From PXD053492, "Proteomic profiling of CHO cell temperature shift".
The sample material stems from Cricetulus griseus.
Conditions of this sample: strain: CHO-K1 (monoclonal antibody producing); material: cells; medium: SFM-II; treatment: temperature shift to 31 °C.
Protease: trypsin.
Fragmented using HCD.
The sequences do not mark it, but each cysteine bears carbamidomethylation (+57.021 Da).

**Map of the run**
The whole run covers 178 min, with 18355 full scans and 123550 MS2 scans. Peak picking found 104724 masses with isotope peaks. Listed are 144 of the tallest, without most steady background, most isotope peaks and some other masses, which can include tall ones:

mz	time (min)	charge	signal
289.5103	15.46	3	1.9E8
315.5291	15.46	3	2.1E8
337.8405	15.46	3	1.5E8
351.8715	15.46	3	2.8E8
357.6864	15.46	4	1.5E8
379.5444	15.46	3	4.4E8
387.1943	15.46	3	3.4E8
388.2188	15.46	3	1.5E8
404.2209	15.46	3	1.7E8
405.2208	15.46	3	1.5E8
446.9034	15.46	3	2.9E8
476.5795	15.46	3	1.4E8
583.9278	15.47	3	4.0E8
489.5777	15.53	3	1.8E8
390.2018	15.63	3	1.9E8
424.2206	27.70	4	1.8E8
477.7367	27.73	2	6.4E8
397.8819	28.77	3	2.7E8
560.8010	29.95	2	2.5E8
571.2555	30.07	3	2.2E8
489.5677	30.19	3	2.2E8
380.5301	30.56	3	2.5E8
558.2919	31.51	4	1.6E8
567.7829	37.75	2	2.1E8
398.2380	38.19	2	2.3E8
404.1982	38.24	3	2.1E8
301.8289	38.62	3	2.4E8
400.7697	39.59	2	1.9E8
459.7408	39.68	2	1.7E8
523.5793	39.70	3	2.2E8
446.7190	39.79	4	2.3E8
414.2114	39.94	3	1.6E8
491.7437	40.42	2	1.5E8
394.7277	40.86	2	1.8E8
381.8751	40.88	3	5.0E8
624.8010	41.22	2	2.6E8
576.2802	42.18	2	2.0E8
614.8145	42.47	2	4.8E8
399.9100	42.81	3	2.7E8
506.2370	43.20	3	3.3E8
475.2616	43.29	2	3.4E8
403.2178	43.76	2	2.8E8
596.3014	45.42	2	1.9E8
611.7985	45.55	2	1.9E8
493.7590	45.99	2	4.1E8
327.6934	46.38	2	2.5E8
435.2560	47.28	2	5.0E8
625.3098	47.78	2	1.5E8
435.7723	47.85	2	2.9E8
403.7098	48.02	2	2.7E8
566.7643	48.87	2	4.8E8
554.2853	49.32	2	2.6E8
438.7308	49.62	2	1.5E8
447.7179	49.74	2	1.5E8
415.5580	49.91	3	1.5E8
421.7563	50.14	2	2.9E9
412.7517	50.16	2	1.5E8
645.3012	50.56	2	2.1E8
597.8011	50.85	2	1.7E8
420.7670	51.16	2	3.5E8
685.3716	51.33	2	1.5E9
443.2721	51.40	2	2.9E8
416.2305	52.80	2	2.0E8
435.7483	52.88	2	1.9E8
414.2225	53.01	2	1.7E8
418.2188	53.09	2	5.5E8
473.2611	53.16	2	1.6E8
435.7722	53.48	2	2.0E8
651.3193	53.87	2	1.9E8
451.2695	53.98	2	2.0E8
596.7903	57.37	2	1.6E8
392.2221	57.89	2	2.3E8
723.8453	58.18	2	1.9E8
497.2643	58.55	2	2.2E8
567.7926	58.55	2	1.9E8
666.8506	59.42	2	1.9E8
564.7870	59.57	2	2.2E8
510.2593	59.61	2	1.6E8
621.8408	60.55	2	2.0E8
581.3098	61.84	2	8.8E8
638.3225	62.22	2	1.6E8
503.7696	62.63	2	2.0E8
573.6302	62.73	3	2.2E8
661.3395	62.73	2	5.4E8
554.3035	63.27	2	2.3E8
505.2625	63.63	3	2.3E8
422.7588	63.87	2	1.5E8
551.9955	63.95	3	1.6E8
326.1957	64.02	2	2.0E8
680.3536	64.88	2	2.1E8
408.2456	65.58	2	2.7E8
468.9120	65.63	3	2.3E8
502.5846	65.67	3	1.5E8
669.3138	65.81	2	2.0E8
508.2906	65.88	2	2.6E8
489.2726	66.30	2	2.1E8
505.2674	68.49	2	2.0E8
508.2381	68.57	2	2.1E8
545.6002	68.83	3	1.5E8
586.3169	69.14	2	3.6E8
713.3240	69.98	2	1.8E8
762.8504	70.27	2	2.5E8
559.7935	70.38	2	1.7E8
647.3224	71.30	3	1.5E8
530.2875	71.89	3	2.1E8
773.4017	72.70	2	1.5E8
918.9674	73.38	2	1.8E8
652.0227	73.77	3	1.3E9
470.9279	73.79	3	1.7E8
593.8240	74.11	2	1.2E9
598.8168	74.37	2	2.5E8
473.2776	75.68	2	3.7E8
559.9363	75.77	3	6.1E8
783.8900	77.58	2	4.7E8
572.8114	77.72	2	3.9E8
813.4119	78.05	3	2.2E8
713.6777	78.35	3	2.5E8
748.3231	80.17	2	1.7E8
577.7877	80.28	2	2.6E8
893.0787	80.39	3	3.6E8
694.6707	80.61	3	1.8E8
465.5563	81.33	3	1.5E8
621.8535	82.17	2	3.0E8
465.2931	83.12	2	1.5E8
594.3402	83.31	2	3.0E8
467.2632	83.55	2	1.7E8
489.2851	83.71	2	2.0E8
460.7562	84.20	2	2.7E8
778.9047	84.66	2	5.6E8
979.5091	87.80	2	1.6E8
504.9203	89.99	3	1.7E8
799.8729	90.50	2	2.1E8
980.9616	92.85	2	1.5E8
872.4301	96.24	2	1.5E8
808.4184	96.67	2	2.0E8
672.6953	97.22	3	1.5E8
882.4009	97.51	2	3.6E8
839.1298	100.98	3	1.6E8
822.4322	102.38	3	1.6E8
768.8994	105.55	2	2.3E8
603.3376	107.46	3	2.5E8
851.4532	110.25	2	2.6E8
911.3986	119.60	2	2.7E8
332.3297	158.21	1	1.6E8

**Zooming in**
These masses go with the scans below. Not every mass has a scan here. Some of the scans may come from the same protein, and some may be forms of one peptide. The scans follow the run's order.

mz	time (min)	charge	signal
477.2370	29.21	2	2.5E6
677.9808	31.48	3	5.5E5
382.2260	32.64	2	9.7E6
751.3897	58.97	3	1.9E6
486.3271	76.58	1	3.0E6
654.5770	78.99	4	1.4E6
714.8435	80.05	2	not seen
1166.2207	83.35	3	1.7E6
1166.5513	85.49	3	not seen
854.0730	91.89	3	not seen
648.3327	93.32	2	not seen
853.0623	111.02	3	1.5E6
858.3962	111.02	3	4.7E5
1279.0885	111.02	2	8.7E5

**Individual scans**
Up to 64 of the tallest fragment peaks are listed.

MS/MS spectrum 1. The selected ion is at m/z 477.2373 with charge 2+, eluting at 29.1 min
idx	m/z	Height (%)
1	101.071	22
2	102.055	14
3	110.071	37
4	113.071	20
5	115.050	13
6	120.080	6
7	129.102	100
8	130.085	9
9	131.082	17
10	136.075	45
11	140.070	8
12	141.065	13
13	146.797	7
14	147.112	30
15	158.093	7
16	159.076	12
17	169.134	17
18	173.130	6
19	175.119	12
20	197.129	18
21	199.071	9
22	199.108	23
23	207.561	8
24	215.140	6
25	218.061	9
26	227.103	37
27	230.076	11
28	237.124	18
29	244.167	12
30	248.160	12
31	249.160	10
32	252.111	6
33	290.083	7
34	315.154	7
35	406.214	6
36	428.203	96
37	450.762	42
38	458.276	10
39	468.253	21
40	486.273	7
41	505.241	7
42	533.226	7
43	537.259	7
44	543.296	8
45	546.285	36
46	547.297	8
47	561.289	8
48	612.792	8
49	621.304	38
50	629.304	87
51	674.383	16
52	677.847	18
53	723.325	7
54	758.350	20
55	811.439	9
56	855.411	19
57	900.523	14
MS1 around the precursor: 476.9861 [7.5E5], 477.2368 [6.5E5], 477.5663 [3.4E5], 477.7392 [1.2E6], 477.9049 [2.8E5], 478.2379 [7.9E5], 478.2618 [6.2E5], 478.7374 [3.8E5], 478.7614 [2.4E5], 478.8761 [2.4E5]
Top candidate: unidentified

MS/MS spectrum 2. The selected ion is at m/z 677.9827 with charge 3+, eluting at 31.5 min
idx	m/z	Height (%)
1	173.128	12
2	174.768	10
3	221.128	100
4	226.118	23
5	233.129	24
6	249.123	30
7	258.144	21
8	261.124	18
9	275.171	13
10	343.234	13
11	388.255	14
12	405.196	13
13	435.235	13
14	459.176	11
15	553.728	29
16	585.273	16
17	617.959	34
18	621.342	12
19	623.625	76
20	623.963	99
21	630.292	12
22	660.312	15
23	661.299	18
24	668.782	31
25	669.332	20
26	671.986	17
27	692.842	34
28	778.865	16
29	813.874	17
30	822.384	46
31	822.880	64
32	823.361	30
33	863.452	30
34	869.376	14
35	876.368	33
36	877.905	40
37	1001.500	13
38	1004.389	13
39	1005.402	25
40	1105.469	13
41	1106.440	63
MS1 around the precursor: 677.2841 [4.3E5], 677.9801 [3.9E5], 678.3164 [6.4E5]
Top candidate: YPQSGDAGQQHSSTAELQK
Estimated confidence: probable
Marked peaks: 623.963 y18^3 13C | 623.625 y18^3 | 822.880 y16^2 13C | 822.384 y16^2 | 877.905 y17-NH3^2 | 692.842 y13^2 | 863.452 y8 | 233.129 a2 | 258.144 y2-NH3 | 261.124 b2 | 813.874 y16-NH3^2 | 671.986 precursor-H2O^3 | 778.865 y15^2 | 388.255 y3 | 275.171 y2

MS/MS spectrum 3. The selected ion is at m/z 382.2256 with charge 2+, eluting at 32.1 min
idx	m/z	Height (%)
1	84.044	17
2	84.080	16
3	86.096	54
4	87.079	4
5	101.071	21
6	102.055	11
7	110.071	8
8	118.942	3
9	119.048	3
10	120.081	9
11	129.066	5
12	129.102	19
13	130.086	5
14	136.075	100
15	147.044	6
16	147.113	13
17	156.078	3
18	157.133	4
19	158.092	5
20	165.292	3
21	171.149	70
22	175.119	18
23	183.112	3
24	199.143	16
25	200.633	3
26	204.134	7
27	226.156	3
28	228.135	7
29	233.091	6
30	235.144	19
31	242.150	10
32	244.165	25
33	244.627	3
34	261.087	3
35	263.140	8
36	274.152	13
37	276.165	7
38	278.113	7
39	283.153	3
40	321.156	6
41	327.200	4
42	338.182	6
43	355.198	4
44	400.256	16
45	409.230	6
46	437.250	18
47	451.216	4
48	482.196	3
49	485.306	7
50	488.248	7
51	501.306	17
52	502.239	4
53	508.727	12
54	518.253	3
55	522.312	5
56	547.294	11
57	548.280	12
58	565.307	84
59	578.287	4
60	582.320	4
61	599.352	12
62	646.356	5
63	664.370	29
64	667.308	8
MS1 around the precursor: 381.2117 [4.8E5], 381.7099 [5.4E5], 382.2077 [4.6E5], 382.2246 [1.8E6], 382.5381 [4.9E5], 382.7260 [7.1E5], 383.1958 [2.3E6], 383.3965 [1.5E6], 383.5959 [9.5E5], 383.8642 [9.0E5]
Top candidate: VVGAVYR
Estimated confidence: probable
Marked peaks: 136.075 Y immonium | 565.307 y5 | 171.149 a2 | 664.370 y6 | 101.071 int(GA-CO) | 235.144 int(VY-CO) | 437.250 y3 | 175.119 y1 | 199.143 b2 | 548.280 y5-NH3 | 263.140 int(VY) | 228.135 int(VGA) | 321.156 y2-NH3 | 338.182 y2 | 129.066 int(GA) | 158.092 y1-NH3 | 327.200 b4 | 283.153 y5^2

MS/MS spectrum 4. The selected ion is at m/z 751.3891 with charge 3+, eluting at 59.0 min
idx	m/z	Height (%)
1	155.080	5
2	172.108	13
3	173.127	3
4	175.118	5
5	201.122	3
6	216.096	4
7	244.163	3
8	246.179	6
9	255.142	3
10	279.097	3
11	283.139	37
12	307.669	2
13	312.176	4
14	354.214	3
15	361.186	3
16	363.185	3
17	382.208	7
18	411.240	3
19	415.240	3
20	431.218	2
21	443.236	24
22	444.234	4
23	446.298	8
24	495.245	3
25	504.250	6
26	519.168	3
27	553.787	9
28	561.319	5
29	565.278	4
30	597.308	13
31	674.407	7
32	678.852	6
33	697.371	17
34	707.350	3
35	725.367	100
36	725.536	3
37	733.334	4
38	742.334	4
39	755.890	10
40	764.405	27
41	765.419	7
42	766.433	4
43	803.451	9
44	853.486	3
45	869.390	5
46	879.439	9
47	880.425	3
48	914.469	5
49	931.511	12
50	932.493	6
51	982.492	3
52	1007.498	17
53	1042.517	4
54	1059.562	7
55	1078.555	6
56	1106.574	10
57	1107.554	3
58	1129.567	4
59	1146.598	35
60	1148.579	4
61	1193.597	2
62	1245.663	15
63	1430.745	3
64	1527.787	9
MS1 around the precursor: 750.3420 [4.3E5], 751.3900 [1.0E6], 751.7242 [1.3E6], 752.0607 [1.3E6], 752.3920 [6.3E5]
Top candidate: RGAGTPGQPGQVSQQELDTVVK
Estimated confidence: secure
Marked peaks: 725.367 b8 | 283.139 int(PGQ) | 1146.598 y10 | 764.405 y14^2 | 443.236 b5 | 697.371 a8 | 1007.498 b11 | 1245.663 y11 | 597.308 b7 | 931.511 y8 | 1106.574 b12 | 755.890 y14-NH3^2 | 1527.787 y14 | 553.787 b12^2 | 879.439 b10 | 803.451 y7 | 446.298 y4 | 674.407 y6 | 382.208 int(PGQV) | 1059.562 y9 | 678.852 y12-NH3^2 | 504.250 b11^2 | 246.179 y2 | 561.319 y5 | 155.080 int(PG) | 914.469 y8-NH3 | 1129.567 y10-NH3 | 216.096 int(SQ) | 1430.745 y13 | 363.185 b8^2 | 415.240 a5 | 707.350 b8-H2O | 173.127 y3^2 | 201.122 int(TV) | 495.245 b11-H2O^2 | 431.218 b10-H2O^2 | 1193.597 b13

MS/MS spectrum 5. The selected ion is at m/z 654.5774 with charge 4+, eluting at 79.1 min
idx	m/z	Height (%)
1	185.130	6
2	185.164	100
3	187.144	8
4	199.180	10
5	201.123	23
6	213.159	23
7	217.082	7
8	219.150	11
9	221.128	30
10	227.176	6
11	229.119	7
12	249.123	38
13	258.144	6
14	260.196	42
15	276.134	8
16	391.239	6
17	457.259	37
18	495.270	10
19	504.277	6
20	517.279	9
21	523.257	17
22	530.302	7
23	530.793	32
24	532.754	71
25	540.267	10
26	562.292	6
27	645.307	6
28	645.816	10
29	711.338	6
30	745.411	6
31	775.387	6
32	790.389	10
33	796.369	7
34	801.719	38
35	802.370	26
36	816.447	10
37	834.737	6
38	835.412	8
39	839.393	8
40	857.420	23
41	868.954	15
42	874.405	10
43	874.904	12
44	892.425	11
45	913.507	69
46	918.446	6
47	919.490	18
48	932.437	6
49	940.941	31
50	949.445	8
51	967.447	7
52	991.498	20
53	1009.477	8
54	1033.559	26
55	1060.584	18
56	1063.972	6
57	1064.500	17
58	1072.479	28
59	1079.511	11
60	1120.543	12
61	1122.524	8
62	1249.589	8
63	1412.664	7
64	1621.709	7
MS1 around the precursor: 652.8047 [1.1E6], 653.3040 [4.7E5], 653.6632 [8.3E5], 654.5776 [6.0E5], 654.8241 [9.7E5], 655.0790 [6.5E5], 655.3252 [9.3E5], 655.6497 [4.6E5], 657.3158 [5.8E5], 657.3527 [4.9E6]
Top candidate: LVSGIQHPGSAGVYETTQHFMDIK
Estimated confidence: probable
Marked peaks: 185.164 a2 | 260.196 y2 | 801.719 y22^3 | 940.941 y17^2 | 213.159 b2 | 1064.500 y19-H2O^2 | 1120.543 y9 | 892.425 y16^2 | 790.389 y6 | 1009.477 y18^2 | 1249.589 y10 | 1412.664 y11 | 918.446 y7 | 834.737 y23^3 | 258.144 int(SGI) | 932.437 y17-NH3^2

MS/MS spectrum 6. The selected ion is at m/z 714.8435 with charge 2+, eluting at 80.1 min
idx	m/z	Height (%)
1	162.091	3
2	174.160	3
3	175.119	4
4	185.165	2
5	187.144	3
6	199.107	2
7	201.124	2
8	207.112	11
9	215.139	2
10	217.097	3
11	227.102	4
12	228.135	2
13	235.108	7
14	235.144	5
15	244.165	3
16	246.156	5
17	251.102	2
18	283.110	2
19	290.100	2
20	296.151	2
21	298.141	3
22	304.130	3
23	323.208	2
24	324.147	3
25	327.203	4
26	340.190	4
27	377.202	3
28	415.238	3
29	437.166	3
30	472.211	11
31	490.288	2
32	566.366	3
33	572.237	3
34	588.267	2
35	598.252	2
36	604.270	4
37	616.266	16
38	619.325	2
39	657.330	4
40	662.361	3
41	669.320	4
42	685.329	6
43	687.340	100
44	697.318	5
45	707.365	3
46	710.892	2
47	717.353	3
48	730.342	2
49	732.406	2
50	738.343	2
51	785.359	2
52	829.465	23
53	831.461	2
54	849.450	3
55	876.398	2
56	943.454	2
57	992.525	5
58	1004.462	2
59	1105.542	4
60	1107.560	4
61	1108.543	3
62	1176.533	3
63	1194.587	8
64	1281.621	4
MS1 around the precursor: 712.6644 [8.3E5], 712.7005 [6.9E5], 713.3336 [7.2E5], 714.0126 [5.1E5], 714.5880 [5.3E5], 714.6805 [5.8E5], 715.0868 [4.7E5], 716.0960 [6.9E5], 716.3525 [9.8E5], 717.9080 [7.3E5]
Top candidate: FSSDYPLEITEK
Estimated confidence: secure
Marked peaks: 829.465 y7 | 207.112 a2 | 1194.587 y10 | 235.108 b2 | 992.525 y8 | 1107.560 y9 | 1281.621 y11 | 377.202 y3 | 437.166 b4 | 217.097 b2-H2O | 304.130 b3-H2O | 415.238 y7^2 | 290.100 int(SSD) | 490.288 y4 | 619.325 y5 | 732.406 y6

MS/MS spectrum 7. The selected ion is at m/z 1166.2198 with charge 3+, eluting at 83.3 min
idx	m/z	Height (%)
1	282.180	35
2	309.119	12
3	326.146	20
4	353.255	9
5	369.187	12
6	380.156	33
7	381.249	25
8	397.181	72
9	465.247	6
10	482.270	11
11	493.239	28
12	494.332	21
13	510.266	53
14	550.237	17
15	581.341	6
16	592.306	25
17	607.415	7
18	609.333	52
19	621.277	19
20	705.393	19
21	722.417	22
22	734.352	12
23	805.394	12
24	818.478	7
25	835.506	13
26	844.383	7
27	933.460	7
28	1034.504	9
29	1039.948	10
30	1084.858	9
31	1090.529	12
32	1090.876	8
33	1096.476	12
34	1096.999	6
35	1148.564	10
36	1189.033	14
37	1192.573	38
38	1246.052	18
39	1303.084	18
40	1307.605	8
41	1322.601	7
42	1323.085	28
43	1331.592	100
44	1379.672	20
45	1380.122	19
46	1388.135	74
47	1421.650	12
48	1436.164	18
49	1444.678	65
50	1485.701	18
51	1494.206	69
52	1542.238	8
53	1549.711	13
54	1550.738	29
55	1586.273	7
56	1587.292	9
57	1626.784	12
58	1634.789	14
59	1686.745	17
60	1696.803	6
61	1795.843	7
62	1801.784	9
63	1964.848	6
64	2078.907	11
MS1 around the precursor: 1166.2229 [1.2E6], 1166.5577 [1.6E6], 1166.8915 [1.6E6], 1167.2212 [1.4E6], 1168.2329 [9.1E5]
Top candidate: NNPAIVIIGNNGQINYDHQNDGTTQALASCQR
Estimated confidence: secure
Marked peaks: 1331.592 y24^2 | 1388.135 y25^2 | 397.181 b4 | 1494.206 y27^2 | 1444.678 y26^2 | 510.266 b5 | 609.333 b6 | 1192.573 y11 | 282.180 int(PAI) | 380.156 b4-NH3 | 1550.738 y28^2 | 1323.085 y24-NH3^2 | 493.239 b5-NH3 | 592.306 b6-NH3 | 381.249 int(PAIV) | 722.417 b7 | 494.332 int(PAIVI) | 326.146 b3 | 621.277 y5 | 705.393 b7-NH3 | 1485.701 y27-NH3^2 | 1303.084 y23^2 | 1436.164 y26-NH3^2 | 1246.052 y22^2 | 550.237 y4 | 1686.745 y15 | 1189.033 y21^2 | 1634.789 y30^2 | 1549.711 y14 | 835.506 b8 | 734.352 y6 | 1421.650 y13 | 1096.476 y19^2 | 369.187 a4 | 805.394 y7 | 309.119 b3-NH3 | 2078.907 y18 | 482.270 a5 | 1039.948 y18^2 | 1801.784 y16 | 1034.504 y9 | 1307.605 y12 | 1542.238 y28-NH3^2 | 1586.273 y29^2 | 607.415 int(PAIVII) | 933.460 y8 | 1322.601 y24-H2O^2 | 818.478 b8-NH3 | 1964.848 y17 | 581.341 a6

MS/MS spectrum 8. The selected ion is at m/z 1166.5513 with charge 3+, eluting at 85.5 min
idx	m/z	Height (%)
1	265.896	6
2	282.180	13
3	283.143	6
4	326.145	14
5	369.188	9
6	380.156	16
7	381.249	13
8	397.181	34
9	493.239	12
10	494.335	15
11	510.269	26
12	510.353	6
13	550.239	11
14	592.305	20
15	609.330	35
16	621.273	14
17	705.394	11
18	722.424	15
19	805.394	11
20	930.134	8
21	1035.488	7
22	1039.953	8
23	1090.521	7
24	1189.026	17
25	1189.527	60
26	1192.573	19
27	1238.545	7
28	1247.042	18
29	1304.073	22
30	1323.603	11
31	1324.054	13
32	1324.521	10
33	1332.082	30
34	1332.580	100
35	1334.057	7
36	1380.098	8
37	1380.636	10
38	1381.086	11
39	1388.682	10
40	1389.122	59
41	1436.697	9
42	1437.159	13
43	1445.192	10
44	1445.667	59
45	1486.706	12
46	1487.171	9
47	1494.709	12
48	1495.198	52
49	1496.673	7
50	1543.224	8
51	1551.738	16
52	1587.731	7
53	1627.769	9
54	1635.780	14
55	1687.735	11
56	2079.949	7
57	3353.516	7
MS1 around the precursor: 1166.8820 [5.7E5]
Against scan 7, this peptide measures about 0.99 Da heavier. Shared peaks include that scan's b6, b7, y4, y5, y7, y11, y18^2 and y21^2. Shifted by that mass, divided by the ion's charge: scan 7's y24^2 to 1332.082, y27^2 to 1494.709.
Top candidate: NNPAIVIIGNN[Deamidated]GQINYDHQNDGTTQALASCQR
Estimated confidence: favoured
Next best: NNPAIVIIGN[Deamidated]NGQINYDHQNDGTTQALASCQR (outside chance)
Marked peaks, taking the likeliest candidate: 609.330 b6 | 397.181 b4 | 1332.082 y24^2 | 510.269 b5 | 592.305 b6-NH3 | 1192.573 y11 | 1189.026 y21^2 | 380.156 b4-NH3 | 494.335 int(PAIVI) | 722.424 b7 | 326.145 b3 | 621.273 y5 | 381.249 int(PAIV) | 282.180 int(PAI) | 493.239 b5-NH3 | 1494.709 y27^2 | 705.394 b7-NH3 | 805.394 y7 | 550.239 y4 | 369.188 a4 | 1039.953 y18^2 | 1380.098 y25-NH3^2 | 1090.521 y30^3

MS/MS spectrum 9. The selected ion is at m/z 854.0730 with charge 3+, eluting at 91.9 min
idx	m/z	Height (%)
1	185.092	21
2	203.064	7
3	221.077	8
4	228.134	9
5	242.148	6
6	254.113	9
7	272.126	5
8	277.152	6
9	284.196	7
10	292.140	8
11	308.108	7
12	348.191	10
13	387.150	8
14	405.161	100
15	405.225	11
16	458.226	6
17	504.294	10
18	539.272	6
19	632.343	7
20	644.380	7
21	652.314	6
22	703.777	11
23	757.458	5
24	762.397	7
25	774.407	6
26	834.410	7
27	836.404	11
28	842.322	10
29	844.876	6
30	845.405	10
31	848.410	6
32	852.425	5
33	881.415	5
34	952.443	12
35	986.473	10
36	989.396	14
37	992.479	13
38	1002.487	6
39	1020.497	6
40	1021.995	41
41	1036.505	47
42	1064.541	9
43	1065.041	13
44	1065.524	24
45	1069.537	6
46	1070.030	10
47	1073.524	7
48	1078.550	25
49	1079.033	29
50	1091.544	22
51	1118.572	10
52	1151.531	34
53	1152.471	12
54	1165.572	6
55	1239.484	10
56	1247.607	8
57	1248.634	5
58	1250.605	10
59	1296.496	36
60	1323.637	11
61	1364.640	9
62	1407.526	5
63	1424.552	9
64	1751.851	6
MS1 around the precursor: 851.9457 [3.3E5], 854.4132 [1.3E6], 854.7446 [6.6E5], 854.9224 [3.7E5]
Top candidate: GPHLVQSDGTVPFWAHAGNAIPSSD
Estimated confidence: secure
Marked peaks: 405.161 y4 | 1021.995 b20^2 | 1078.550 b21^2 | 1091.544 b11 | 992.479 b10 | 405.225 b4 | 1070.030 b21-NH3^2 | 504.294 b5 | 986.473 b19^2 | 254.113 int(PSS-H2O) | 387.150 y4-H2O | 292.140 b3 | 221.077 y2 | 308.108 y3 | 632.343 b6 | 203.064 y2-H2O | 1073.524 b11-H2O | 834.410 b8 | 1069.537 b21-H2O^2 | 848.410 precursor-NH3^3 | 272.126 int(PSS)

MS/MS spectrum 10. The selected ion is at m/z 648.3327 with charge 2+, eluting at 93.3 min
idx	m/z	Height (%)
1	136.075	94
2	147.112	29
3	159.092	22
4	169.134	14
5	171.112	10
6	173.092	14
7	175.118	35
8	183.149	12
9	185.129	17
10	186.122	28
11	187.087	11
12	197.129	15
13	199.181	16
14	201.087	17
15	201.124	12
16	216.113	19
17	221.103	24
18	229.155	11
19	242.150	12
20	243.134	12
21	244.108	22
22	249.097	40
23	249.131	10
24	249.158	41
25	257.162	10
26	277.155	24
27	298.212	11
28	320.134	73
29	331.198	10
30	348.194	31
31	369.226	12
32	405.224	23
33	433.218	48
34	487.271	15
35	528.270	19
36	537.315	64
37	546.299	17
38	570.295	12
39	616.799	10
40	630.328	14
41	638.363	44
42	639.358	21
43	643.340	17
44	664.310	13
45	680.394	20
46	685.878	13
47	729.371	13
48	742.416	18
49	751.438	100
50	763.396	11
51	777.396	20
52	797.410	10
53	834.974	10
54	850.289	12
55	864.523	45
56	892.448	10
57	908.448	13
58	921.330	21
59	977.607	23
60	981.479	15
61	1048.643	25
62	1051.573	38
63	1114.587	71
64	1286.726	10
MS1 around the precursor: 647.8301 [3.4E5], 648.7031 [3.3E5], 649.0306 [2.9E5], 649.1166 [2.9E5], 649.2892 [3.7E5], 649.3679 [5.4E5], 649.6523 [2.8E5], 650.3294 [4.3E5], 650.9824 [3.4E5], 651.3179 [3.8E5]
Top candidate: GWGGWLTPAPPR picked at isotope +1
Estimated confidence: probable
Marked peaks: 751.438 y7 | 537.315 y5 | 638.363 y6 | 1051.573 y10 | 175.118 y1 | 159.092 W immonium | 244.108 b2 | 216.113 a2 | 908.448 b9-H2O | 369.226 y3

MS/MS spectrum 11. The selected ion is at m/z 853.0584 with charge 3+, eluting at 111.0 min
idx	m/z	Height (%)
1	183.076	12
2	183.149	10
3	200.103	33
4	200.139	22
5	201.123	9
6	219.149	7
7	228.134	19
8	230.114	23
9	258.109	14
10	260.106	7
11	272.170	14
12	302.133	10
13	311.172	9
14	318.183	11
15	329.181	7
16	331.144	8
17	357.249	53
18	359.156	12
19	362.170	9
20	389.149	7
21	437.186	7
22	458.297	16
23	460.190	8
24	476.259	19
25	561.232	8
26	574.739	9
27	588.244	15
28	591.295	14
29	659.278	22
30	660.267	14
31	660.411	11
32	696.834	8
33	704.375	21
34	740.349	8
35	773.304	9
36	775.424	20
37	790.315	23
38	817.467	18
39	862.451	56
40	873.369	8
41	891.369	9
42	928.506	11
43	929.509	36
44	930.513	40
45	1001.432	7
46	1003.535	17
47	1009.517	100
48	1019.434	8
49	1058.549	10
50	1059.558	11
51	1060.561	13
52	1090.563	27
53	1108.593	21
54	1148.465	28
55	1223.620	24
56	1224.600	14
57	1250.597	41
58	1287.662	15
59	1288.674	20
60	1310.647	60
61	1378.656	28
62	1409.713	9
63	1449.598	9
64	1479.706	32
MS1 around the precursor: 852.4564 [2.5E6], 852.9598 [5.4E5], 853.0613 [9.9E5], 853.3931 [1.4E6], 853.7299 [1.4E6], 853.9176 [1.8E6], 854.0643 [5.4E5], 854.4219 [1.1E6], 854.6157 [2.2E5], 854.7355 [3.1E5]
Top candidate: AQMQEAMTQEVSDVFSDTTTPIK
Estimated confidence: secure
Marked peaks: 1009.517 y9 | 1310.647 y12 | 862.451 y8 | 357.249 y3 | 200.103 b2 | 1148.465 b10 | 1223.620 y11 | 230.114 int(TQ) | 790.315 b7 | 659.278 b6 | 1108.593 y10 | 775.424 y7 | 458.297 y4 | 588.244 b5 | 258.109 int(QE) | 183.076 b2-NH3 | 359.156 int(TQE) | 302.133 int(VSD) | 1409.713 y13 | 1449.598 b13 | 773.304 b7-NH3 | 891.369 b8 | 362.170 int(DVF) | 873.369 b8-H2O | 1019.434 b9 | 331.144 b3 | 260.106 int(QM) | 389.149 int(MQE)

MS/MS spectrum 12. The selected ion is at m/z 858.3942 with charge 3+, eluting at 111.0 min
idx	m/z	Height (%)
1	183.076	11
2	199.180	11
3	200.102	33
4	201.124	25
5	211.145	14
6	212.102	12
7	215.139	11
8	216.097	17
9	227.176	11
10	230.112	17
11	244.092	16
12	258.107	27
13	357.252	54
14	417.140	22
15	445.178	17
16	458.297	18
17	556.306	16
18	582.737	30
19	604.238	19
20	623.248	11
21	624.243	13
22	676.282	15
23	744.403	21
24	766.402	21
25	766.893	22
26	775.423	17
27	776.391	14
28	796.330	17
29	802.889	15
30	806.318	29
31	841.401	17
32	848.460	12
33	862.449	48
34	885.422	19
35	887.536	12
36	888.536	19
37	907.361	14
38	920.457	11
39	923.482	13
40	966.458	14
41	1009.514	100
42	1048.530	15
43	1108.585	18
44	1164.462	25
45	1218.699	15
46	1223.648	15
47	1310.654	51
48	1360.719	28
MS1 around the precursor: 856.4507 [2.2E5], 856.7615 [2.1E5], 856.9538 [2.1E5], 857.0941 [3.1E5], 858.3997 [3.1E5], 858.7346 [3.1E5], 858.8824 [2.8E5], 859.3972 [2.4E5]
Against scan 11, this peptide measures about 16.01 Da heavier. Shared peaks include scan 11's b2, y3, y4, y7, y8, y9, y10 and y12. Moved by the same mass: that scan's b5 to 604.238, b7 to 806.318, b8 to 907.361, b10 to 1164.462.
Top candidate: AQM[Oxidation]QEAMTQEVSDVFSDTTTPIK
Estimated confidence: probable
Next best: AQMQEAM[Oxidation]TQEVSDVFSDTTTPIK (outside chance)
Marked peaks, taking the likeliest candidate: 1009.514 y9 | 357.252 y3 | 1310.654 y12 | 862.449 y8 | 200.102 b2 | 806.318 b7 | 258.107 int(QE) | 1164.462 b10 | 604.238 b5 | 1108.585 y10 | 458.297 y4 | 775.423 y7 | 230.112 int(TQ) | 907.361 b8 | 211.145 int(PI) | 212.102 int(TQ-H2O) | 183.076 b2-NH3

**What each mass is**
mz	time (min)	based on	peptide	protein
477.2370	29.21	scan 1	no label	-
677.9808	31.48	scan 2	YPQSGDAGQQHSSTAELQK	Abcc1
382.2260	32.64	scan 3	VVGAVYR	Abcc1
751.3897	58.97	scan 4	RGAGTPGQPGQVSQQELDTVVK	Lman1
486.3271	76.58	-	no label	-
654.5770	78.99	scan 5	LVSGIQHPGSAGVYETTQHFMDIK	Lman1
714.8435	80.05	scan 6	FSSDYPLEITEK	Nudt19
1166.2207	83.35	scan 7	NNPAIVIIGNNGQINYDHQNDGTTQALASCQR	Lman1
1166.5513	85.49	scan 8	NNPAIVIIGNN[Deamidated]GQINYDHQNDGTTQALASCQR (uncertain)	Lman1, if the peptide is right
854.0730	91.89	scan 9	GPHLVQSDGTVPFWAHAGNAIPSSD	Lman1
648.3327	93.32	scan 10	GWGGWLTPAPPR picked at isotope +1	Nudt19
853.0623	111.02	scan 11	AQMQEAMTQEVSDVFSDTTTPIK	Vcl
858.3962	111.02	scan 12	AQM[Oxidation]QEAMTQEVSDVFSDTTTPIK (site uncertain)	Vcl
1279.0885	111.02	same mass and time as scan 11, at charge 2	AQMQEAMTQEVSDVFSDTTTPIK	Vcl

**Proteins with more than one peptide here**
- Scans 2 and 3: 2 peptides of Multidrug resistance-associated protein 1 (Abcc1, A0A9J7J7Q8). These scans cover residues 427-433 and 932-950 of its 1545 residues.
- Scans 4, 5, 7 and 9: 4 peptides of Lectin, mannose-binding, 1 (Lman1, A0A8C2LZ98). These scans cover residues 62-86, 169-200, 381-402 and 424-447 of its 517 residues. Scan 8 may belong here too.
- Scans 6 and 10: 2 peptides of Acyl-coenzyme A diphosphatase NUDT19 (Nudt19, A0A9J7JZE3). These scans cover residues 212-223 and 297-308 of its 396 residues.